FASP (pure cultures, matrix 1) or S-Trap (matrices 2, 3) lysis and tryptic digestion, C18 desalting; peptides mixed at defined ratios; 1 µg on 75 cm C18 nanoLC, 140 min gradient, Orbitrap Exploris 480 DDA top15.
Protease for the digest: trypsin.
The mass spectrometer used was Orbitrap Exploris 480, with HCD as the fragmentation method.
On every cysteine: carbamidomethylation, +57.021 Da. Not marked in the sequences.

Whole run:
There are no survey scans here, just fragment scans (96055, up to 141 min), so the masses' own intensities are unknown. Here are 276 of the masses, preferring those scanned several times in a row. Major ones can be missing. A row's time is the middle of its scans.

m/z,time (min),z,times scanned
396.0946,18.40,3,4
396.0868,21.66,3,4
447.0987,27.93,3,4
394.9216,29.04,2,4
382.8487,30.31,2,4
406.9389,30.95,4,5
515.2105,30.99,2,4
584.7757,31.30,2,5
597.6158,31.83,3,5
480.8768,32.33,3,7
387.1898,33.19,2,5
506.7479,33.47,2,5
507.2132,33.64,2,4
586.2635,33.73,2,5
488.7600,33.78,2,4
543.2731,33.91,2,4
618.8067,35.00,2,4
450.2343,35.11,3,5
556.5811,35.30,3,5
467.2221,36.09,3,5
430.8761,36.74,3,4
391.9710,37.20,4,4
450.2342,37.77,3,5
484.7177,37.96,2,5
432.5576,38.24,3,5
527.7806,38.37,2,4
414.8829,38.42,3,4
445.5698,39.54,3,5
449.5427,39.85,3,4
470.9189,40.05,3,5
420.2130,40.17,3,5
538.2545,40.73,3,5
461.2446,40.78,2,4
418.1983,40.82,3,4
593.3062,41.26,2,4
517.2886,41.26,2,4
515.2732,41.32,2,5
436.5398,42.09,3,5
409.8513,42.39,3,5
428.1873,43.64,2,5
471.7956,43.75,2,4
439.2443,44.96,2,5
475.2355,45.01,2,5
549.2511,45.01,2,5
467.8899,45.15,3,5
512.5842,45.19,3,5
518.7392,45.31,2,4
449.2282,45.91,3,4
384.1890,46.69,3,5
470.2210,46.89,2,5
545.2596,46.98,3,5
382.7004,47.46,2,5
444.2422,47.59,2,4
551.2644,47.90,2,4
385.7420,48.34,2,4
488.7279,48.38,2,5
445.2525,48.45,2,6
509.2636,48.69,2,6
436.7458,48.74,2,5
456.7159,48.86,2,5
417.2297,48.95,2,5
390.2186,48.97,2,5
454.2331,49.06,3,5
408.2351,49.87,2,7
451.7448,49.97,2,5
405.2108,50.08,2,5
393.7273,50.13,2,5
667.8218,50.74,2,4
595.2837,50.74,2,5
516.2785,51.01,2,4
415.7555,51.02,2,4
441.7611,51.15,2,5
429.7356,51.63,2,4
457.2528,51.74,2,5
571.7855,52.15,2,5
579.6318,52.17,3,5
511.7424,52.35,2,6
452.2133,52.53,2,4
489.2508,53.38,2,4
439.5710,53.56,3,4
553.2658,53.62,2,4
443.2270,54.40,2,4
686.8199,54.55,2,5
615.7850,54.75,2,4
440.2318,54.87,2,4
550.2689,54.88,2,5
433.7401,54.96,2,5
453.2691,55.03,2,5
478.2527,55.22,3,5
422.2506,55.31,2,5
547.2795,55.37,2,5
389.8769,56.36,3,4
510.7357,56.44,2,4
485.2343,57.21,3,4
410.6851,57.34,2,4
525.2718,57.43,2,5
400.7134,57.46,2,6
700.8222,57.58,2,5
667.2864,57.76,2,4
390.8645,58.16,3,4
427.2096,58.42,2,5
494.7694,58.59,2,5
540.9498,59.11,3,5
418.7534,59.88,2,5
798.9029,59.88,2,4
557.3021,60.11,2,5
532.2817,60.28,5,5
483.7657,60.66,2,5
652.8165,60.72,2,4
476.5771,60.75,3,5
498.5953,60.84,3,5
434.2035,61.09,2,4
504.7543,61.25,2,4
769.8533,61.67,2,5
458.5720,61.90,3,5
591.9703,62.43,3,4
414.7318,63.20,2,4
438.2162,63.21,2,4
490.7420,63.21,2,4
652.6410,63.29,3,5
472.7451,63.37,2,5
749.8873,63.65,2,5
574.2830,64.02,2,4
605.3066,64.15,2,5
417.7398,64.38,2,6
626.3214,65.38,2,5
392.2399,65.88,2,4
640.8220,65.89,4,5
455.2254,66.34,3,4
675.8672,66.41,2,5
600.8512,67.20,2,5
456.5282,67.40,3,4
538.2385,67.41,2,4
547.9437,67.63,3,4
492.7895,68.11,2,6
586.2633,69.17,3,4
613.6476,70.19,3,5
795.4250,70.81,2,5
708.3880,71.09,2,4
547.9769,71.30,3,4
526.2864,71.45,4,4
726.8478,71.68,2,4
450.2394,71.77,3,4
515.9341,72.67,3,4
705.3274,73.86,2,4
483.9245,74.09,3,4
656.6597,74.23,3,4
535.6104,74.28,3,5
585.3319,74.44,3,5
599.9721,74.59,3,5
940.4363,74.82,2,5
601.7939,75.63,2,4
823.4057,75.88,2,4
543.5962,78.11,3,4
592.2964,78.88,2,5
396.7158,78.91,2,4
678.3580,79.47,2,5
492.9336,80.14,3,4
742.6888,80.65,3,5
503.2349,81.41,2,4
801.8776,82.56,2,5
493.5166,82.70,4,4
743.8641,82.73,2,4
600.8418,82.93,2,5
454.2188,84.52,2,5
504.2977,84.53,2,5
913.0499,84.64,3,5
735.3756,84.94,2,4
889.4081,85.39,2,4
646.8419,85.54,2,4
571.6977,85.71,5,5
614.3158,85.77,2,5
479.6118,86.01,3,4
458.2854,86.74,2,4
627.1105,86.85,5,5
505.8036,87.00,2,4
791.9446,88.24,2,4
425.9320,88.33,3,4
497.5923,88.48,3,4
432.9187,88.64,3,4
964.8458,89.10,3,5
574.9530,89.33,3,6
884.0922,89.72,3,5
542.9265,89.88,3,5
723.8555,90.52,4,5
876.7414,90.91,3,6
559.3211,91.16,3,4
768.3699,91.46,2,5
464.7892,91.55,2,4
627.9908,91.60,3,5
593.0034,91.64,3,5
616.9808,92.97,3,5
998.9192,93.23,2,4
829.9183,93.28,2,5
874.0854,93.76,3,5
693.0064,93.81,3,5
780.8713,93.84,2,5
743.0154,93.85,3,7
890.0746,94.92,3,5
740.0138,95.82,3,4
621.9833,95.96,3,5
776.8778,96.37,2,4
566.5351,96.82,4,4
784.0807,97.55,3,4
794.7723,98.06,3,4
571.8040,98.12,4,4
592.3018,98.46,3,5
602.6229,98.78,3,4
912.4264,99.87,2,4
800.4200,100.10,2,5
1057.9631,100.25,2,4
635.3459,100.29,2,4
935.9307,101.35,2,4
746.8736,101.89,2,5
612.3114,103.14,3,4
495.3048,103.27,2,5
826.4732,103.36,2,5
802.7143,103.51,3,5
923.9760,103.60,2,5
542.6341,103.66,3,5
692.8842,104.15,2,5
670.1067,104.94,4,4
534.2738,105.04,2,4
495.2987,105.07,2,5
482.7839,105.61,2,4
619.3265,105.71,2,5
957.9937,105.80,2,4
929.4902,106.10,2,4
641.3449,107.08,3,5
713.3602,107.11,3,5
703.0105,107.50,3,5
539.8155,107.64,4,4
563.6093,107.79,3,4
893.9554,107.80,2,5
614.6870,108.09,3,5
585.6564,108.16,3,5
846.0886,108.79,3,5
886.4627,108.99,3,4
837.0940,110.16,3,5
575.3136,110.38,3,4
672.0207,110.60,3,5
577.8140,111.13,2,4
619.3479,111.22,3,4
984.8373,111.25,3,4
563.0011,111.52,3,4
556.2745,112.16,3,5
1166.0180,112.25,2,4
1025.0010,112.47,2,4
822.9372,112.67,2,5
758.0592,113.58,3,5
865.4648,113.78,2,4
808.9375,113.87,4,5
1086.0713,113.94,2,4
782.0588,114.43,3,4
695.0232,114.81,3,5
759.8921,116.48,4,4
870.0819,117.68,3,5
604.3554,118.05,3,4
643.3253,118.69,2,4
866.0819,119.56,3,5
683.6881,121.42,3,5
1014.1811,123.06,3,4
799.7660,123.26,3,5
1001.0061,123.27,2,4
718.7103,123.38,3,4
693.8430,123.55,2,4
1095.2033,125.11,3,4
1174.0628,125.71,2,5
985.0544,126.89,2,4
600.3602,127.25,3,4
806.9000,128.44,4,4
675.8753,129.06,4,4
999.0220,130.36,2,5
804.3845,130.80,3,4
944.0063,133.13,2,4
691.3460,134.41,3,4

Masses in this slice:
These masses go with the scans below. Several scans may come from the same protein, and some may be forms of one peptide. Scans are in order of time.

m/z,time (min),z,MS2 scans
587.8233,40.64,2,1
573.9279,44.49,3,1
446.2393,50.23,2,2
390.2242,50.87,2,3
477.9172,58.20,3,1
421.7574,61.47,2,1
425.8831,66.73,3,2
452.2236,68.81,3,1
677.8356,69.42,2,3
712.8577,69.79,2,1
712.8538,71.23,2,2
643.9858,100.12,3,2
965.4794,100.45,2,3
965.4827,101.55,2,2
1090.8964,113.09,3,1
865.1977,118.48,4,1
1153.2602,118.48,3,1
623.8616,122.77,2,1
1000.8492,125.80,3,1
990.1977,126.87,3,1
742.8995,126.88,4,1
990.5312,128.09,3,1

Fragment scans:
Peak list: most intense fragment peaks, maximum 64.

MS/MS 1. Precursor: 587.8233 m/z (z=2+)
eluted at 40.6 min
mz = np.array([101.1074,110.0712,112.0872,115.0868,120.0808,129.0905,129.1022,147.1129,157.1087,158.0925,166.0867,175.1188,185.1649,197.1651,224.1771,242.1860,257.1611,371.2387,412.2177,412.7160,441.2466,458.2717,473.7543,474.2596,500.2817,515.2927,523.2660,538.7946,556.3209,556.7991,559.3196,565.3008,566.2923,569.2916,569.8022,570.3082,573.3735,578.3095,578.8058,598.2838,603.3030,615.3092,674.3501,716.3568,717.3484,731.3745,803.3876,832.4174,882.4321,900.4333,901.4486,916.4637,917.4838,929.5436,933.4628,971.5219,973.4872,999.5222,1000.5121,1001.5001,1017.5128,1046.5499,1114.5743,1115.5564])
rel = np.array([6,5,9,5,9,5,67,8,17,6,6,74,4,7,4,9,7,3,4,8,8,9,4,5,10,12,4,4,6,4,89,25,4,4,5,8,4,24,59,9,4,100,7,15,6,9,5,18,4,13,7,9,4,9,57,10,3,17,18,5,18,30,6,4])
First choice: KLTTQELADR (confident)
Assigned peaks: a1 101.1074; imm. R-NH3 112.0872; y1-H2O 157.1087; y1-NH3 158.0925; y1 175.1188; b2-H2O 224.1771; b2 242.1860; y4 474.2596; y5 603.3030; y6 731.3745; y7 832.4174; y8 933.4628; b9 1000.5121; y9 1046.5499

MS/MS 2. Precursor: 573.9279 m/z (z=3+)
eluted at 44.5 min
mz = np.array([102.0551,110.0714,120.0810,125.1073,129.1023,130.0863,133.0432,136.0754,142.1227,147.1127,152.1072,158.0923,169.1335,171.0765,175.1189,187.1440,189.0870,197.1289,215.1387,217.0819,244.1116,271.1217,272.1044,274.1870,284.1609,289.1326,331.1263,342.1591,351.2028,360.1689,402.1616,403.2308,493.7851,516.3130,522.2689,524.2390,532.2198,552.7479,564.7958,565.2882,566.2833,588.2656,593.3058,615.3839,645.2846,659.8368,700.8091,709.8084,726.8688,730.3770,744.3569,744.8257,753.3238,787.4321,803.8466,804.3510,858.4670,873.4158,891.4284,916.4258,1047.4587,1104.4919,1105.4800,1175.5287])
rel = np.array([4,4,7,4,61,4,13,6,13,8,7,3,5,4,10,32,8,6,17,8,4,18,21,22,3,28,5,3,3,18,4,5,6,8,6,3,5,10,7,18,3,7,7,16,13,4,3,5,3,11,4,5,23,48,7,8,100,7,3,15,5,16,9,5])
First choice: LTSENAGMGEHAGNGFK (confident)
Assigned peaks: imm. E 102.0551; imm. H 110.0714; imm. F 120.0810; y1-H2O 129.1023; y1-NH3 130.0863; y1 147.1127; a2 187.1440; b2-H2O 197.1289; b2 215.1387; b3-H2O 284.1609; int(SEN) 331.1263; y3 351.2028; int(SENA) 402.1616; y5 522.2689; y10^2 524.2390; y11^2 552.7479; y12^2 588.2656; y6 593.3058; y13^2 645.2846; y14-H2O^2 700.8091; y14^2 709.8084; y15^2 753.3238; y16^2 803.8466; b8 804.3510; y9 916.4258; y10 1047.4587; y11 1104.4919; y12 1175.5287
Further peaks fit a co-eluting peptide: CKAGDVIEVR (2+, m/z 573.80): y1 175.1189; y2 274.1870; b2 289.1326; b3 360.1689; y3 403.2308; y4 516.3130; b5 532.2198; y5 615.3839; y7 787.4321; y8 858.4670; b8 873.4158

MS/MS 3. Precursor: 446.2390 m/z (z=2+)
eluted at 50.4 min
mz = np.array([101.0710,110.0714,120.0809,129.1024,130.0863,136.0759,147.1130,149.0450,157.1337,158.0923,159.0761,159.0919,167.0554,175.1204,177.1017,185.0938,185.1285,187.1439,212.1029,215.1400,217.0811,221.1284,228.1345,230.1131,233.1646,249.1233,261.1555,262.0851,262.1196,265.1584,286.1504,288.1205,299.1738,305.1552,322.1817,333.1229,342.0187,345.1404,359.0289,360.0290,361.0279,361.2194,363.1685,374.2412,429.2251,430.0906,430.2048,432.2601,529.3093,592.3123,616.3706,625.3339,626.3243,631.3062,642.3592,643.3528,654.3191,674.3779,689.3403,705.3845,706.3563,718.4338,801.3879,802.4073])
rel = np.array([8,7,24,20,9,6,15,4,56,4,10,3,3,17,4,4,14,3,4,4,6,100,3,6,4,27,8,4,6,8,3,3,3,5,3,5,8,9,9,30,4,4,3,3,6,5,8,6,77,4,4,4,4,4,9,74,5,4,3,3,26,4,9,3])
First choice: TFNPASVR (confident)
Assigned peaks: imm. F 120.0809; y1-NH3 158.0923; int(AS) 159.0761; y1 175.1204; int(NP) 212.1029; a2 221.1284; b2 249.1233; int(FN) 262.1196; y5^2 265.1584; y6^2 322.1817; y3 361.2194; b3 363.1685; y4 432.2601; y5 529.3093; y6-NH3 626.3243; y6 643.3528

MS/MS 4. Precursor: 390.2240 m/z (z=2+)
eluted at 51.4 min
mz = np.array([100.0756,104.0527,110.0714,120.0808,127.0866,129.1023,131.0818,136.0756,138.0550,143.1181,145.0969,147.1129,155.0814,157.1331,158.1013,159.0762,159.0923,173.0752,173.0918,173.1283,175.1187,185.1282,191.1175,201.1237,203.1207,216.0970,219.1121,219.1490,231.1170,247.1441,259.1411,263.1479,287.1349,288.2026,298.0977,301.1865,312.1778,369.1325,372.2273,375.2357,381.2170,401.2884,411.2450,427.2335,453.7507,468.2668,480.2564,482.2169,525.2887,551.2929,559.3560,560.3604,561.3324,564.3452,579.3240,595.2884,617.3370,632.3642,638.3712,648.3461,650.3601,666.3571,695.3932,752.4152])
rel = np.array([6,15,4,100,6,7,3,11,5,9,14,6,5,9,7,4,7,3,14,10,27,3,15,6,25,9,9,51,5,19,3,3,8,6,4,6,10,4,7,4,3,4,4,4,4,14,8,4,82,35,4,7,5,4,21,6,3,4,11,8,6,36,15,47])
First choice: not identified
Seems to contain ions of: VFATGGIGGVHR (3+, m/z 390.88): y1 175.1187; b2 247.1441; y2 312.1778; y3 411.2450; y4 468.2668; y5 525.2887; y6 638.3712; y7 695.3932; y8 752.4152

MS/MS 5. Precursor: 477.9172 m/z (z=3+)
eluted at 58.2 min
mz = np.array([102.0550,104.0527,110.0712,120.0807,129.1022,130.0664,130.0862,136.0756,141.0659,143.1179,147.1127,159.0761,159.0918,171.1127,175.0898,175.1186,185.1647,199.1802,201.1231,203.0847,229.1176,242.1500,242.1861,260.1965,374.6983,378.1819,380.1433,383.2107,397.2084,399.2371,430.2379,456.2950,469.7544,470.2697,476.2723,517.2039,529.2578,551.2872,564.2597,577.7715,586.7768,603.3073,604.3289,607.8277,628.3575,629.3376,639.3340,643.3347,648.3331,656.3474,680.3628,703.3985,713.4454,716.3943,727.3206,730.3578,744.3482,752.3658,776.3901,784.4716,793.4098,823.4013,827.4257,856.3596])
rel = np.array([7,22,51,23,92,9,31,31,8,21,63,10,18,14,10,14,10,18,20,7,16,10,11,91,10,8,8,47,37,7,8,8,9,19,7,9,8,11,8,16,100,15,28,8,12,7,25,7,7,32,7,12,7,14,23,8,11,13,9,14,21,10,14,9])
First choice: RIEAWHYTDLK (confident)
Assigned peaks: imm. E 102.0550; imm. H 110.0712; y1-H2O 129.1022; y1-NH3 130.0862; imm. Y 136.0756; y1 147.1127; imm. W 159.0918; int(DL-CO) 201.1231; int(DL) 229.1176; y2-H2O 242.1861; y2 260.1965; int(YTD) 380.1433; b6^2 397.2084; b3 399.2371; b4 470.2697; y4 476.2723; int(HYTD) 517.2039; b8^2 529.2578; b9-H2O^2 577.7715; b9^2 586.7768; a5 628.3575; y5 639.3340; b5 656.3474; y6 776.3901; b6 793.4098

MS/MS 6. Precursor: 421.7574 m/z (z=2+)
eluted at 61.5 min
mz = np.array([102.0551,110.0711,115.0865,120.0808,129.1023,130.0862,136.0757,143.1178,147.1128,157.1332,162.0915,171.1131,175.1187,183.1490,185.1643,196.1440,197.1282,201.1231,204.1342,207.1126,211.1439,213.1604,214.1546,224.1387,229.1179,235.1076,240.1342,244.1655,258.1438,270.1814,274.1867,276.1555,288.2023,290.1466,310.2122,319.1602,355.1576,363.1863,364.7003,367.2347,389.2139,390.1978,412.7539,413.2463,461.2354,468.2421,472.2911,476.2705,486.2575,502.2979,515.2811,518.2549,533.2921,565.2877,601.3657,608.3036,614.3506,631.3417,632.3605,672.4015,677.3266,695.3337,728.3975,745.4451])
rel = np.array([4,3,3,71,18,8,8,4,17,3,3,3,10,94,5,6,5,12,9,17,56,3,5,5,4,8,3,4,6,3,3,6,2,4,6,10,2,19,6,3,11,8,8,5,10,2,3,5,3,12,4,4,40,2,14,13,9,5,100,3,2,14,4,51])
First choice: VAAVLDVR (probable)
Assigned peaks: a2 143.1178; b2 171.1131; y1 175.1187; a3 214.1546; b3-H2O 224.1387; y2 274.1867; y3 389.2139; precursor-H2O^2 412.7539; precursor-NH3^2 413.2463; y4 502.2979; y5 601.3657; y6 672.4015

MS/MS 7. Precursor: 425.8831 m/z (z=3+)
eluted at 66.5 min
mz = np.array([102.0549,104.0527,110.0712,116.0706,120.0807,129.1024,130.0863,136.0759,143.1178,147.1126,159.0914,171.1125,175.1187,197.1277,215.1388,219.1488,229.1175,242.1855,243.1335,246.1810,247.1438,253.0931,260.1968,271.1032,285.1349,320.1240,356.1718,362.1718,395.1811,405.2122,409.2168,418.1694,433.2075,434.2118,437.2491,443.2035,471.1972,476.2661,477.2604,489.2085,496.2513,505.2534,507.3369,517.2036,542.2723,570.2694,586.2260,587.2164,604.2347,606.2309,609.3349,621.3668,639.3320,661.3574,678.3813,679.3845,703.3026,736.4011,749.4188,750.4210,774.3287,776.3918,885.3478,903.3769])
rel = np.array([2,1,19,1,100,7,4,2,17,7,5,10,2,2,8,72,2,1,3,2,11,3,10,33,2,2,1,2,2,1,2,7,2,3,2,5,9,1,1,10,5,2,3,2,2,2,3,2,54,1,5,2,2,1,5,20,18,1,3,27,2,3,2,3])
Relative to scan 5, this peptide measures about 156.10 Da lighter. Shared peaks include scan 5's y1, y2, y4, y5 and y6. Moved by the same mass: that scan's b3 to 243.1335 (b2 here).
First choice: IEAWHYTDLK (probable)
Assigned peaks: imm. E 102.0549; imm. H 110.0712; y1-H2O 129.1024; y1-NH3 130.0863; imm. Y 136.0759; y1 147.1126; imm. W 159.0914; a2 215.1388; y2-H2O 242.1855; b2 243.1335; y2 260.1968; y4 476.2661; y5 639.3320; y6 776.3918
Further peaks fit a co-eluting peptide: FVDAFHD (2+, m/z 425.69): b2 247.1438; y2 271.1032; b3 362.1718; y3 418.1694; b4 433.2075; y4 489.2085; y5 604.2347; y6 703.3026

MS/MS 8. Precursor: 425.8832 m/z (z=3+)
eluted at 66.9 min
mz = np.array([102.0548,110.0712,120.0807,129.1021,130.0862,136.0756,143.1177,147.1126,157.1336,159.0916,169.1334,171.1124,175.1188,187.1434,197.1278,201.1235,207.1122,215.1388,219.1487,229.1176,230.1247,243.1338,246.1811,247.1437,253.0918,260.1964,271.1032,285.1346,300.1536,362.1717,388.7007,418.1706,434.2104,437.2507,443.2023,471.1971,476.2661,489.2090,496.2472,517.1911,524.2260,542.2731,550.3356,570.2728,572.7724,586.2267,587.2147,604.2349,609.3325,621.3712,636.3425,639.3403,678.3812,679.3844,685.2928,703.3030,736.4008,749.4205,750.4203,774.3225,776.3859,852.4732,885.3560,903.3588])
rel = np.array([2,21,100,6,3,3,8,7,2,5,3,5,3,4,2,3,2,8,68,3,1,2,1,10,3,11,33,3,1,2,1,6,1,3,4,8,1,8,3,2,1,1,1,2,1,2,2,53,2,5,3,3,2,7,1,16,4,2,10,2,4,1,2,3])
Same precursor as scan 7 and at about the same time. The peaks in common include scan 7's b2, y1, y2, y4, y5 and y6.
First choice: IEAWHYTDLK (probable)
Assigned peaks: imm. E 102.0548; imm. H 110.0712; y1-H2O 129.1021; y1-NH3 130.0862; imm. Y 136.0756; y1 147.1126; imm. W 159.0916; a2 215.1388; y4-NH3^2 230.1247; b2 243.1338; y2 260.1964; y6^2 388.7007; y4 476.2661; y9-H2O^2 572.7724; y5 639.3403; y6 776.3859
Further peaks fit a co-eluting peptide: FVDAFHD (2+, m/z 425.69): b2 247.1437; y2 271.1032; b3 362.1717; y3 418.1706; y4 489.2090; y5 604.2349; y6 703.3030

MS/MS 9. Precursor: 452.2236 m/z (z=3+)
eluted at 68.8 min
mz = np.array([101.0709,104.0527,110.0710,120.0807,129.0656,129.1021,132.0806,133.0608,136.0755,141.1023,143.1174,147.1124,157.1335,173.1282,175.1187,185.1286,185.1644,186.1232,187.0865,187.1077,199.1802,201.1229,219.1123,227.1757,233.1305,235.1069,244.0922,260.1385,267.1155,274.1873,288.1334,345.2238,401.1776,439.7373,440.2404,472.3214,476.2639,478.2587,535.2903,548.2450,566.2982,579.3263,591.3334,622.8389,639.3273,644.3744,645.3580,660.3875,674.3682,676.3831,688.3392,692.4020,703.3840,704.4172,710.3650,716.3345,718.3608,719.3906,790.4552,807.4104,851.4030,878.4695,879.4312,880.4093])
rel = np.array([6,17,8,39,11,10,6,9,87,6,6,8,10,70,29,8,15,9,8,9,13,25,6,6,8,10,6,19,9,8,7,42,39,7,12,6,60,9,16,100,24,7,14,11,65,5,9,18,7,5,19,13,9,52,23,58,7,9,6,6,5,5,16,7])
First choice: REDFPAYMAVR (confident)
Assigned peaks: imm. M 104.0527; imm. F 120.0807; imm. Y 136.0755; y1 175.1187; int(AY) 235.1069; y2 274.1873; y3 345.2238; b3 401.1776; y4 476.2639; b4 548.2450; y5 639.3273; a6 688.3392; y6 710.3650; b6 716.3345; y7 807.4104

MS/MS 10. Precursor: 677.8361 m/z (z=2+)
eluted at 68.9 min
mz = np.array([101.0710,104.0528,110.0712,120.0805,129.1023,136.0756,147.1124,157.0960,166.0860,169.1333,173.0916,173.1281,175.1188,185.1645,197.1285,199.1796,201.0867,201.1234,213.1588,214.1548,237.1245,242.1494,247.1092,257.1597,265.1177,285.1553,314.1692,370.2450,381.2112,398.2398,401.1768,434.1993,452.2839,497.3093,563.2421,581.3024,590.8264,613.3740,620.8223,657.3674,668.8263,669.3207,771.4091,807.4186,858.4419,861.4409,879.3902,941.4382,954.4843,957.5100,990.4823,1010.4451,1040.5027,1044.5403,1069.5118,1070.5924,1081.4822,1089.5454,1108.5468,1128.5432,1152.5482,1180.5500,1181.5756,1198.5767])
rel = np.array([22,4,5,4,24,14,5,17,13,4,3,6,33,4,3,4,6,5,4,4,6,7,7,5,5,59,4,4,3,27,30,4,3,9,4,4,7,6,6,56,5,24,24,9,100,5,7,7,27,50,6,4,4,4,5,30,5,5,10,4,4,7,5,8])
Same neutral mass as scan 9, at another charge and at about the same time. Shared peaks include scan 9's b3, y1 and y7.
First choice: REDFPAYMAVR (confident)
Assigned peaks: imm. M 104.0528; imm. F 120.0805; imm. Y 136.0756; y1 175.1188; y2-NH3 257.1597; b3 401.1768; precursor-H2O^2 668.8263; precursor-NH3^2 669.3207; y7 807.4186; b7 879.3902; y8 954.4843; b8 1010.4451; y9 1069.5118; b9 1081.4822; a10 1152.5482; b10 1180.5500; y10 1198.5767
Further peaks fit a co-eluting peptide: GVQLVSNPSANLR (2+, m/z 677.87): b2 157.0960; b3 285.1553; b4 398.2398; b5 497.3093; y6 657.3674; y7 771.4091; y8 858.4419; y9 957.5100; y10 1070.5924

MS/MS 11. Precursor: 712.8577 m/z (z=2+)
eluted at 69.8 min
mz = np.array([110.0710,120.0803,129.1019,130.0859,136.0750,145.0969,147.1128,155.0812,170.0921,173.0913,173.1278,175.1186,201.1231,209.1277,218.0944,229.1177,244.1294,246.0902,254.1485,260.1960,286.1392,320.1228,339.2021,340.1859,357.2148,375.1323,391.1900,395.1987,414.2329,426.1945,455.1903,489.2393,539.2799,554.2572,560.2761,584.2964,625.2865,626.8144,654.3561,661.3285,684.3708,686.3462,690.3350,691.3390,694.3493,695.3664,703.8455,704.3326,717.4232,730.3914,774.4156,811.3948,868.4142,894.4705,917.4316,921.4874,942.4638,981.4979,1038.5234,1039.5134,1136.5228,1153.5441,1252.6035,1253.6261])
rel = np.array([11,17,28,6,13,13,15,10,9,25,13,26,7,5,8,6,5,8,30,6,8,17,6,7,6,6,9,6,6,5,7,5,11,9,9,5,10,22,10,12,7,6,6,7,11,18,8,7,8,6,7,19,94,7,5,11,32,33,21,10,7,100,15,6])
First choice: ATVDGLGVSAYSER (confident)
Assigned peaks: imm. Y 136.0750; a2 145.0969; b2-H2O 155.0812; b2 173.0913; int(TV-CO) 173.1278; y1 175.1186; int(TV) 201.1231; int(GVS) 244.1294; b3-H2O 254.1485; int(DGL) 286.1392; int(LGVS) 357.2148; y3 391.1900; b5-H2O 426.1945; b6-H2O 539.2799; y4 554.2572; y5 625.2865; y12^2 626.8144; b8-H2O 695.3664; precursor-H2O^2 703.8455; precursor-NH3^2 704.3326; y7 811.3948; y8 868.4142; y9 981.4979; y10 1038.5234; y11-NH3 1136.5228; y11 1153.5441; y12 1252.6035
Further peaks fit a co-eluting peptide: NMEQFLTANNNK (2+, m/z 712.34): y1 147.1128; b2 246.0902; b3 375.1323; y4 489.2393; y5 560.2761; y6 661.3285

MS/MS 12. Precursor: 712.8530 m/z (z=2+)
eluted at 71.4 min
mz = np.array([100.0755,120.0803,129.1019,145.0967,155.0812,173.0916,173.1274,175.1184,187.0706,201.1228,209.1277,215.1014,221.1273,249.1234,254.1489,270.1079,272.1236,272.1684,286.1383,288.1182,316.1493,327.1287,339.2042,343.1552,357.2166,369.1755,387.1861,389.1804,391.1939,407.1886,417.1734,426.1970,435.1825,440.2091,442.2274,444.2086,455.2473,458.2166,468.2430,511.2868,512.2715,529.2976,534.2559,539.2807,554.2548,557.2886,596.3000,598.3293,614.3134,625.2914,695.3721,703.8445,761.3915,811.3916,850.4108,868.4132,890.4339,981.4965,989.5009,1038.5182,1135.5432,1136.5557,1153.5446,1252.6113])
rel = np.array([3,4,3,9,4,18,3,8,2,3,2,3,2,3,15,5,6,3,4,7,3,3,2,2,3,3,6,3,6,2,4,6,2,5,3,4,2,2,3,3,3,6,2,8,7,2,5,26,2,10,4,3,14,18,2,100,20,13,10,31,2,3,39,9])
The same precursor as scan 11, but 2 min later. The peaks in common include scan 11's y4, y5, y7, y8, y9, y10, y11 and y12.
First choice: ATVDGLGVSAYSER (confident)
Assigned peaks: a2 145.0967; b2-H2O 155.0812; b2 173.0916; int(TV-CO) 173.1274; y1 175.1184; int(TV) 201.1228; int(VD) 215.1014; b3-H2O 254.1489; int(VDG) 272.1236; int(DGL) 286.1383; int(TVD) 316.1493; b4-H2O 369.1755; b4 387.1861; y3 391.1939; b5-H2O 426.1970; b5 444.2086; a6 529.2976; b6-H2O 539.2807; y4 554.2548; b6 557.2886; b7-H2O 596.3000; b7 614.3134; y5 625.2914; b8-H2O 695.3721; precursor-H2O^2 703.8445; y7 811.3916; y8 868.4132; y9 981.4965; y10 1038.5182; y11-H2O 1135.5432; y11 1153.5446; y12 1252.6113
Further peaks fit a co-eluting peptide: ADTFVEYPPQTR (2+, m/z 712.35): b2 187.0706; b3 288.1182; b4 435.1825; b5 534.2559; y5 598.3293; y6 761.3915; y7 890.4339; y8 989.5009

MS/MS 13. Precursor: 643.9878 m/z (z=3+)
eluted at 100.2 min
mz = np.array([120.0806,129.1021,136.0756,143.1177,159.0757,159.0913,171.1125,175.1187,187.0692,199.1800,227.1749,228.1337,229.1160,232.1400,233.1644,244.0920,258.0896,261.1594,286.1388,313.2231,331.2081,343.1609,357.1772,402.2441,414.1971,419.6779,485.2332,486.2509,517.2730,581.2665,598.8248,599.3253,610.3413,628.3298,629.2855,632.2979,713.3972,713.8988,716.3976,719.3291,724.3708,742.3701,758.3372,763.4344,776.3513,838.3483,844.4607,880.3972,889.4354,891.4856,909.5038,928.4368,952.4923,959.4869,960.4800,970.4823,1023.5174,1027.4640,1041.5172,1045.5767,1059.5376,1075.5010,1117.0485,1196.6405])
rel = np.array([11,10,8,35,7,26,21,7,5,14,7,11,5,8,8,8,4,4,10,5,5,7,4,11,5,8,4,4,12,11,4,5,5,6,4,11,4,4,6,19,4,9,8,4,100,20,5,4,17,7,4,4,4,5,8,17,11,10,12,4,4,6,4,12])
First choice: LLDGSAAGGLDALGSDDAVGR (confident)
Assigned peaks: int(GL-CO) 143.1177; int(SA) 159.0757; int(GL) 171.1125; y1 175.1187; int(DA) 187.0692; a2 199.1800; b2 227.1749; int(GGL) 228.1337; int(LD) 229.1160; y2 232.1400; int(LDG) 286.1388; y3 331.2081; int(GGLD) 343.1609; int(GLDA) 357.1772; y4 402.2441; b5 486.2509; y5 517.2730; b7 628.3298; y6 632.2979; y7 719.3291; b9 742.3701; y8-H2O 758.3372; y8 776.3513; y9 889.4354; y10 960.4800; b11 970.4823; b12-H2O 1023.5174; b12 1041.5172; y11 1075.5010

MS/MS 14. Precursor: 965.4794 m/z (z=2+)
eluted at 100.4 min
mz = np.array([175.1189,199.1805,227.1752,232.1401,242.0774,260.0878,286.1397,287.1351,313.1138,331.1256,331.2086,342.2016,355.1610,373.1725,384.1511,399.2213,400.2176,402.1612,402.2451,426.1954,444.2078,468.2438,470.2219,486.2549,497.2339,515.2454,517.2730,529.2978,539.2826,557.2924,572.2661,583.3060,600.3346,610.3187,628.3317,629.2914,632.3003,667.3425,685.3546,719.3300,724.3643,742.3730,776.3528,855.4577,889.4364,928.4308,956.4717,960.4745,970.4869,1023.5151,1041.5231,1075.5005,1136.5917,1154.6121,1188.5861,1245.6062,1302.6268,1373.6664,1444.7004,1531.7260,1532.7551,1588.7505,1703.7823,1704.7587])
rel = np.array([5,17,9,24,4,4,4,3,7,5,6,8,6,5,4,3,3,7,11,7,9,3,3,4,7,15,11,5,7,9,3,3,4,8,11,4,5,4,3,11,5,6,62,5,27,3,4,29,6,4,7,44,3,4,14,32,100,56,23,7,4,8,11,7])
Same neutral mass as scan 13, in a different charge state and at about the same time. The peaks in common include that scan's y4, y5, y6, y7, y8, y9, y10 and y11.
First choice: LLDGSAAGGLDALGSDDAVGR (confident)
Assigned peaks: y1 175.1189; a2 199.1805; b2 227.1752; y2 232.1401; int(DGS-H2O) 242.0774; int(DGS) 260.0878; int(LDG) 286.1397; int(GSAA) 287.1351; int(DGSA) 331.1256; y3 331.2086; b3 342.2016; int(LDGS) 373.1725; b4 399.2213; y4 402.2451; b5-H2O 468.2438; b5 486.2549; y5 517.2730; a6 529.2978; b6-H2O 539.2826; b6 557.2924; a7 600.3346; b7-H2O 610.3187; b7 628.3317; y6 632.3003; b8-H2O 667.3425; b8 685.3546; y7 719.3300; b9-H2O 724.3643; b9 742.3730; y8 776.3528; b10 855.4577; y9 889.4364; precursor-H2O^2 956.4717; y10 960.4745; b11 970.4869; b12-H2O 1023.5151; b12 1041.5231; y11 1075.5005; b13-H2O 1136.5917; b13 1154.6121; y12 1188.5861; y13 1245.6062; y14 1302.6268; y15 1373.6664; y16 1444.7004; y17 1531.7260; y18 1588.7505; y19 1703.7823

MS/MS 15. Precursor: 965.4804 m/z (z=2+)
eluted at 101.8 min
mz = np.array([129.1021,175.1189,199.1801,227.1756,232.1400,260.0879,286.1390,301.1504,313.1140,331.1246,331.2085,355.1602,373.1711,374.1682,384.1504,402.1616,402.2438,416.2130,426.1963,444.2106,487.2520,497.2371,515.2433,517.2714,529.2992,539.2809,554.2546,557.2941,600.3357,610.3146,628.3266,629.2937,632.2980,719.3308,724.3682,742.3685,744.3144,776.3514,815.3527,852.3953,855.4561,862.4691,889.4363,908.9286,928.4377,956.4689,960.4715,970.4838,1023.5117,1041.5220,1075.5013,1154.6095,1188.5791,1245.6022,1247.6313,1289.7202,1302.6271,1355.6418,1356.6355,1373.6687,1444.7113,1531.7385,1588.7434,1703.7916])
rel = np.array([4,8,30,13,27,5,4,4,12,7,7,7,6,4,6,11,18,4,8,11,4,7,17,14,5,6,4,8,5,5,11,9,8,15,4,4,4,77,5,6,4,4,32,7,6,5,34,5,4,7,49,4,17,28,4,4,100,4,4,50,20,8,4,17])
The same precursor as scan 14. Recurring here: scan 14's y12, y13, y14, y15, y16, y17, y18 and y19.
First choice: LLDGSAAGGLDALGSDDAVGR (confident)
Assigned peaks: y1 175.1189; a2 199.1801; b2 227.1756; y2 232.1400; int(DGS) 260.0879; int(LDG) 286.1390; int(DGSA) 331.1246; y3 331.2085; int(LDGS) 373.1711; y4 402.2438; y5 517.2714; a6 529.2992; b6-H2O 539.2809; b6 557.2941; a7 600.3357; b7-H2O 610.3146; b7 628.3266; y6 632.2980; y7 719.3308; b9-H2O 724.3682; b9 742.3685; y8 776.3514; y19^2 852.3953; b10 855.4561; y9 889.4363; y20^2 908.9286; precursor-H2O^2 956.4689; y10 960.4715; b11 970.4838; b12-H2O 1023.5117; b12 1041.5220; y11 1075.5013; b13 1154.6095; y12 1188.5791; y13 1245.6022; y14 1302.6271; y15-H2O 1355.6418; y15-NH3 1356.6355; y15 1373.6687; y16 1444.7113; y17 1531.7385; y18 1588.7434; y19 1703.7916

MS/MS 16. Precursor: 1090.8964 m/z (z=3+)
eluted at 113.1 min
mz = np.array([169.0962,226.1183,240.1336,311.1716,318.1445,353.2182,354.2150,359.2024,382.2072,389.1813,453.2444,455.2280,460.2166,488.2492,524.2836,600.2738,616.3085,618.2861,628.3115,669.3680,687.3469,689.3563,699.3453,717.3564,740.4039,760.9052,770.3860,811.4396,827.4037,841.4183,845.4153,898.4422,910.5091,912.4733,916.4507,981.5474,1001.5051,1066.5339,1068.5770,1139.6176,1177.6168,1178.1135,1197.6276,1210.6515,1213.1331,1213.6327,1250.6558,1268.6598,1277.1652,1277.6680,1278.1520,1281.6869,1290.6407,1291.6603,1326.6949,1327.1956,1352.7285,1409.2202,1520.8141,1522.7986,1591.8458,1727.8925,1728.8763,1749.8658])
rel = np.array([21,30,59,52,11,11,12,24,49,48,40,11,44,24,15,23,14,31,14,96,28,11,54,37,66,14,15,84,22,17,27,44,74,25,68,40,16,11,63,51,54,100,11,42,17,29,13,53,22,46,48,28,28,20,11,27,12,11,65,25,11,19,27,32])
First choice: unassigned

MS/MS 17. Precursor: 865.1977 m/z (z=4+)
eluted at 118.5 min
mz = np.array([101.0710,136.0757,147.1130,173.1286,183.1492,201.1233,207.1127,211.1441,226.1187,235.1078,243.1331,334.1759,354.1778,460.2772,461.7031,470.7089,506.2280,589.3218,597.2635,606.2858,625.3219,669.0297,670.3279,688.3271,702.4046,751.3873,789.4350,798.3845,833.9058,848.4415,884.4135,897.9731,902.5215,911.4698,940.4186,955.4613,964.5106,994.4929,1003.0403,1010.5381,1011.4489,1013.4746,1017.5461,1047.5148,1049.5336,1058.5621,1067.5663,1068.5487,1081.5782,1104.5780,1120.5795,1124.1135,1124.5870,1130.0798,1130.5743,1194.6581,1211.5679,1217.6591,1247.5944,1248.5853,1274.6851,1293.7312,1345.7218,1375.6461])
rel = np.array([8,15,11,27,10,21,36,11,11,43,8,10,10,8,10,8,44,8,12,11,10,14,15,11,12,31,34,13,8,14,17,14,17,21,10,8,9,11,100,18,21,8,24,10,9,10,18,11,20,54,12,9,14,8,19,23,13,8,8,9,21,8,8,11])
First choice: TVPQQAGDAGSQALEPLVDDATVLAVIQGHSNQK (probable)
Assigned peaks: imm. Q 101.0710; y1 147.1130; a2 173.1286; b2 201.1233; int(PQQ) 354.1778; y11-NH3^2 589.3218; int(PQQAGD) 597.2635; y19^3 669.0297; y6 670.3279; y7 798.3845; y16^2 848.4415; y17^2 897.9731; y8 911.4698; y19^2 1003.0403; y9 1010.5381; y20-H2O^2 1058.5621; y20^2 1067.5663; y10 1081.5782; y21^2 1124.1135; y11 1194.6581; b13 1211.5679; y12 1293.7312

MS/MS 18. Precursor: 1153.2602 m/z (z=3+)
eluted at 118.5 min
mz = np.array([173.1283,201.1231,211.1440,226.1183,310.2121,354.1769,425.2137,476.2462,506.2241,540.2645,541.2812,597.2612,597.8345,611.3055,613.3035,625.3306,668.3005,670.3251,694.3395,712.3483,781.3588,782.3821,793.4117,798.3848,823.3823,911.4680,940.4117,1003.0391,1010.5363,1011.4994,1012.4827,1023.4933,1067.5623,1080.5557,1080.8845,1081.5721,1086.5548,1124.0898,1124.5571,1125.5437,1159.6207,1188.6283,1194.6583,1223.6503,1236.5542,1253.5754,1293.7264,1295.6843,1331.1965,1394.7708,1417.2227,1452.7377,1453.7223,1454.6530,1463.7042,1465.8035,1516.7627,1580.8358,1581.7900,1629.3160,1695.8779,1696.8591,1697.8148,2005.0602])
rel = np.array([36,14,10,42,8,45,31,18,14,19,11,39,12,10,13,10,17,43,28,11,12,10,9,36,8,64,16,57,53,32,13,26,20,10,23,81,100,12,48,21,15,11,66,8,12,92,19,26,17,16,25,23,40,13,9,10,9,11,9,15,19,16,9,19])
Same neutral mass as scan 17, in a different charge state and at about the same time. The peaks in common include scan 17's y8, y9, y10, y11, y12, y19^2, y20^2 and y21^2.
First choice: TVPQQAGDAGSQALEPLVDDATVLAVIQGHSNQK (confident)
Assigned peaks: a2 173.1283; b2 201.1231; int(PL) 211.1440; int(PQ) 226.1183; int(PLV) 310.2121; int(PQQ) 354.1769; int(PQQA) 425.2137; y4 476.2462; int(PLVDD) 540.2645; int(PQQAGD) 597.2612; y11^2 597.8345; int(PLVDDA) 611.3055; y5 613.3035; b6 625.3306; y6 670.3251; y7-NH3 781.3588; y7 798.3848; y8 911.4680; y19^2 1003.0391; y9 1010.5363; y20^2 1067.5623; y10 1081.5721; y32^3 1086.5548; y21^2 1124.0898; y22^2 1159.6207; y11 1194.6583; y23^2 1223.6503; y12 1293.7264; y25^2 1295.6843; y26^2 1331.1965; y13 1394.7708; y28^2 1417.2227; y29^2 1452.7377; y14 1465.8035; y30^2 1516.7627; y15 1580.8358; y32^2 1629.3160; y16 1695.8779; y19 2005.0602

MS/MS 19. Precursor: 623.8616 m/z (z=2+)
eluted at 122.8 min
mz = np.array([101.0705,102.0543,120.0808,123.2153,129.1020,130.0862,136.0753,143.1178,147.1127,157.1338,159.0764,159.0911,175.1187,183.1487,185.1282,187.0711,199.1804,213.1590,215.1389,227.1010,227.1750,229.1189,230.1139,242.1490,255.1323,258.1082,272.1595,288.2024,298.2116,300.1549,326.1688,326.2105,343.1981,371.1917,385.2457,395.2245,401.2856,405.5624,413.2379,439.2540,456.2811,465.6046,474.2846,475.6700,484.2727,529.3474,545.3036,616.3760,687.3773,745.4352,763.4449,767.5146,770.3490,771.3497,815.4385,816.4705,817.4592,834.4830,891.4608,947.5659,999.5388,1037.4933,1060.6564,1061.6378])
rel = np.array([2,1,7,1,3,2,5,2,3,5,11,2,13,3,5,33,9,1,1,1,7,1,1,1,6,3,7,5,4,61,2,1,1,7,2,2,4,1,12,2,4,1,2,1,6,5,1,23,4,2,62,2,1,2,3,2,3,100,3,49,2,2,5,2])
First choice: DALLAFSQLIR (confident)
Assigned peaks: imm. Q 101.0705; imm. F 120.0808; int(AL-CO) 157.1338; a2 159.0764; y1 175.1187; int(AL) 185.1282; b2 187.0711; int(LL-CO) 199.1804; int(LL) 227.1750; int(QL) 242.1490; a3 272.1595; y2 288.2024; int(ALL) 298.2116; b3 300.1549; a4 385.2457; b4-H2O 395.2245; y3 401.2856; b4 413.2379; a5 456.2811; y8^2 474.2846; b5 484.2727; y4 529.3474; y5 616.3760; y6-H2O 745.4352; y6 763.4449; y7-H2O 816.4705; y7-NH3 817.4592; y7 834.4830; y8 947.5659; y9 1060.6564

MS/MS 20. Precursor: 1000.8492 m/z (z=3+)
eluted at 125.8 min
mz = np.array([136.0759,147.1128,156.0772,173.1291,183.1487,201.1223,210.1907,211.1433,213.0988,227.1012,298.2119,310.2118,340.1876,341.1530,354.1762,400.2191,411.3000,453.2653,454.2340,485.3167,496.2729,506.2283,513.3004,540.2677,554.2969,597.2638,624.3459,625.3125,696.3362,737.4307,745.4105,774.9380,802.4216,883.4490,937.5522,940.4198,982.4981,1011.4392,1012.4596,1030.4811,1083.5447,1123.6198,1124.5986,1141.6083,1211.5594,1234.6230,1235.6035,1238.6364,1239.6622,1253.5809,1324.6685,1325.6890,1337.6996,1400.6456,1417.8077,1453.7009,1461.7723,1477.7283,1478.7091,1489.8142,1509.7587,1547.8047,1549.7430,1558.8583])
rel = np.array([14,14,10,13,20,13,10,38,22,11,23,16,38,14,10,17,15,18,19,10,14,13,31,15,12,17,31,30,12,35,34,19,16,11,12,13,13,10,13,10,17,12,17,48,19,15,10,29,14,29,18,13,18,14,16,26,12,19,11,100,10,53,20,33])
Against scan 18, this peptide measures about 457.23 Da lighter. Recurring here: scan 18's b2. Shifted by that mass: that scan's y6 to 213.0988 (y2 here), y7 to 341.1530 (y3 here), y8 to 454.2340 (y4 here), y10 to 624.3459 (y6 here), y11 to 737.4307 (y7 here).
First choice: TVPQQAGDAGSQALEPLVDDATVLAVIQGH (confident)
Assigned peaks: y1 156.0772; a2 173.1291; b2 201.1223; y2 213.0988; int(PLV) 310.2118; int(LEP) 340.1876; y3 341.1530; int(PQQ) 354.1762; int(SQAL) 400.2191; y4 454.2340; y10-NH3^2 496.2729; int(PLVDD) 540.2677; b5 554.2969; int(PQQAGD) 597.2638; y6 624.3459; y7 737.4307; y9 937.5522; b11 1012.4596; y11 1123.6198; b13 1211.5594; y12 1238.6364; b14 1324.6685; y13 1337.6996; b15 1453.7009

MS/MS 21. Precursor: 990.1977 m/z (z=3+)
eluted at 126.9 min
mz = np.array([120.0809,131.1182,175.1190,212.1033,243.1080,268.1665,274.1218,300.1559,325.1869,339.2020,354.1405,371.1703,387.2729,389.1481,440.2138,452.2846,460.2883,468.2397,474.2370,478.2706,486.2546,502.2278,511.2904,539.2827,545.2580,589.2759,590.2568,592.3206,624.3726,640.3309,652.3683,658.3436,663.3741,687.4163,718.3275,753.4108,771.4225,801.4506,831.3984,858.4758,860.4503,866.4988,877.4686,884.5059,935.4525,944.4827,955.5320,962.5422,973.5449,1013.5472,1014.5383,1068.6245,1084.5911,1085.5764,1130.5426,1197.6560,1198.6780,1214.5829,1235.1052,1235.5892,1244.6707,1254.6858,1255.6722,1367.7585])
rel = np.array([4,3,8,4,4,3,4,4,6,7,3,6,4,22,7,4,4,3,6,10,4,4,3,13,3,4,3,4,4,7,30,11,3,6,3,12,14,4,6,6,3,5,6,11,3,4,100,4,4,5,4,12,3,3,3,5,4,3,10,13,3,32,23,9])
First choice: LTAAETALIEAFNQQIGELPGNGAVTALR (confident)
Assigned peaks: imm. F 120.0809; y1 175.1190; int(NQ) 243.1080; b3-H2O 268.1665; int(IGE) 300.1559; b4-H2O 339.2020; int(NQQ) 371.1703; y4 460.2883; b5-H2O 468.2397; y10^2 478.2706; b5 486.2546; b7-H2O 640.3309; b7 658.3436; y7 687.4163; b8-H2O 753.4108; b8 771.4225; y8 801.4506; y9 858.4758; y17-H2O^2 860.4503; b9-H2O 866.4988; b9 884.5059; y10 955.5320; b10 1013.5472; y11 1068.6245; b11 1084.5911; y12 1197.6560; y13 1254.6858; y14 1367.7585

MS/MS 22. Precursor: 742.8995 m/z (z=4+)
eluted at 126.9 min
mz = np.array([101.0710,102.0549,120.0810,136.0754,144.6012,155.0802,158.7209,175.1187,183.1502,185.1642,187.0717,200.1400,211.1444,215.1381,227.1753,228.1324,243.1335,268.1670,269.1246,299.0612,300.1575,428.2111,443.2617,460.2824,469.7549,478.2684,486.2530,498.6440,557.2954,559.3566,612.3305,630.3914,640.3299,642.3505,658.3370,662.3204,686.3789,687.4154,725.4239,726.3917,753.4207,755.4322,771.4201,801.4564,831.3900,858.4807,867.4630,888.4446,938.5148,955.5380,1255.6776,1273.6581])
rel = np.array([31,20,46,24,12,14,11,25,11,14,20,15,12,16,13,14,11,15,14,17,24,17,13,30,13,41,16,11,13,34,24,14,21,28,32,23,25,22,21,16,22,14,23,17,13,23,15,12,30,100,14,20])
The same neutral mass as scan 21, in a different charge state and at about the same time. The peaks in common include scan 21's b8, y1, y4, y7, y8, y9, y10 and y10^2.
First choice: LTAAETALIEAFNQQIGELPGNGAVTALR (probable)
Assigned peaks: imm. Q 101.0710; imm. E 102.0549; imm. F 120.0810; int(PG) 155.0802; y1 175.1187; int(LP-CO) 183.1502; int(GE) 187.0717; int(LP) 211.1444; b2 215.1381; int(LI) 227.1753; int(GAV) 228.1324; int(IE) 243.1335; b3-H2O 268.1670; int(PGN) 269.1246; int(QIGE) 428.2111; y4-NH3 443.2617; y4 460.2824; y10-NH3^2 469.7549; y10^2 478.2684; b5 486.2530; y5 559.3566; y6 630.3914; b7-H2O 640.3299; b7 658.3370; y7 687.4154; b8-H2O 753.4207; b8 771.4201; y8 801.4564; y9 858.4807; y10-NH3 938.5148; y10 955.5380

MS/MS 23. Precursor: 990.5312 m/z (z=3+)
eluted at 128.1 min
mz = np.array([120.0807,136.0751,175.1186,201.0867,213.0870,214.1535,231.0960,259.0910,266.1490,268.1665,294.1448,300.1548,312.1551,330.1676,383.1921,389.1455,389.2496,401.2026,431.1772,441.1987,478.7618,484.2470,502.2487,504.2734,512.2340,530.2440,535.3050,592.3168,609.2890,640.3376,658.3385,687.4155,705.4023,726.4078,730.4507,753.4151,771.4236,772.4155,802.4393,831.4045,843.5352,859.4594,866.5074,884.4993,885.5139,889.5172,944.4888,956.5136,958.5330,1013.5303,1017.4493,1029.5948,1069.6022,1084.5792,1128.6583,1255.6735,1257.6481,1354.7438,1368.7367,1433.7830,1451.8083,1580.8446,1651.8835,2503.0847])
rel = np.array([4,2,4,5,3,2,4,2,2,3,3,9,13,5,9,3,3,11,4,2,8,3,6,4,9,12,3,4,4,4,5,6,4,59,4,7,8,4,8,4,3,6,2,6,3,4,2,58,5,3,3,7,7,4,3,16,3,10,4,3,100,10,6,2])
Relative to scan 21, the neutral mass is about 1.00 Da heavier. The peaks in common include scan 21's b7, b8, b9, b11, y1 and y7. Moved by the same mass, divided by the ion's charge: that scan's y8 to 802.4393, y9 to 859.4594, y10 to 956.5136, y10^2 to 478.7618, y11 to 1069.6022.
First choice: LTAAETALIEAFNQQIGELPGN[+0.9840]GAVTALR (probable)
Assigned peaks: imm. F 120.0807; y1 175.1186; b3-H2O 268.1665; int(IGE) 300.1548; int(LPGN[+0.9840]) 383.1921; y10^2 478.7618; int(NQQI) 484.2470; y11^2 535.3050; b7-H2O 640.3376; b7 658.3385; y7 687.4155; b8-H2O 753.4151; b8 771.4236; y8 802.4393; y9 859.4594; b9-H2O 866.5074; b9 884.4993; y10 956.5136; y11 1069.6022; b11 1084.5792; y13 1255.6735; y14 1368.7367

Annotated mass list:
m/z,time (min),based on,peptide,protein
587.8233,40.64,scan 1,KLTTQELADR,DNA binding protein (Q1M6J3)
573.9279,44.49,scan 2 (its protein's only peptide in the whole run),LTSENAGMGEHAGNGFK,Transmembrane transporter (Q1M718) (rests on one peptide)
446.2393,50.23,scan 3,TFNPASVR,Threonine degradation protein (Q1M4E9)
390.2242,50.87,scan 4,unassigned,-
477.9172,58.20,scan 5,RIEAWHYTDLK,sufD
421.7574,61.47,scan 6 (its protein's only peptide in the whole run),VAAVLDVR,Lipoprotein (A0A0P0F4M1) (rests on one peptide)
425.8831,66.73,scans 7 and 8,IEAWHYTDLK,sufD
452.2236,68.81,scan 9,REDFPAYMAVR,Threonine degradation protein (Q1M4E9)
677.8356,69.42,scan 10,REDFPAYMAVR,Threonine degradation protein (Q1M4E9)
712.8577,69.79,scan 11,ATVDGLGVSAYSER,sufD
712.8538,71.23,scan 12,ATVDGLGVSAYSER,sufD
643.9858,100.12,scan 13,LLDGSAAGGLDALGSDDAVGR,sufD
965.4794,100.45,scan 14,LLDGSAAGGLDALGSDDAVGR,sufD
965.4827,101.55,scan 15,LLDGSAAGGLDALGSDDAVGR,sufD
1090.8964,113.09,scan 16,unassigned,-
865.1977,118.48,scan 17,TVPQQAGDAGSQALEPLVDDATVLAVIQGHSNQK,sufD
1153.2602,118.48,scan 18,TVPQQAGDAGSQALEPLVDDATVLAVIQGHSNQK,sufD
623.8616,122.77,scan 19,DALLAFSQLIR,DNA binding protein (Q1M6J3)
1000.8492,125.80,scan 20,TVPQQAGDAGSQALEPLVDDATVLAVIQGH,sufD
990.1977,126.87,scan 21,LTAAETALIEAFNQQIGELPGNGAVTALR,sufD
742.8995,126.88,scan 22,LTAAETALIEAFNQQIGELPGNGAVTALR,sufD
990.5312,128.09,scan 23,LTAAETALIEAFNQQIGELPGN[+0.9840]GAVTALR,sufD

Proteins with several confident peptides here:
- Scans 1 and 19: 2 peptides of DNA binding protein (pRL110193, Q1M6J3, Rhizobium johnstonii). These scans cover residues 15-25 and 32-41 of its 112 residues.
- Scans 3, 9 and 10: 2 peptides of Threonine degradation protein (pRL120311, Q1M4E9, Rhizobium johnstonii). These scans cover residues 7-14 and 86-96 of its 132 residues.
- Scans 5, 7, 8, 11, 12, 13, 14, 15, 17, 18, 20, 21, 22 and 23: 7 peptides of Iron-sulfur cluster assembly protein (sufD, Q1MG56, Rhizobium johnstonii). These scans cover residues 27-55, 71-81 and 86-154 of its 442 residues.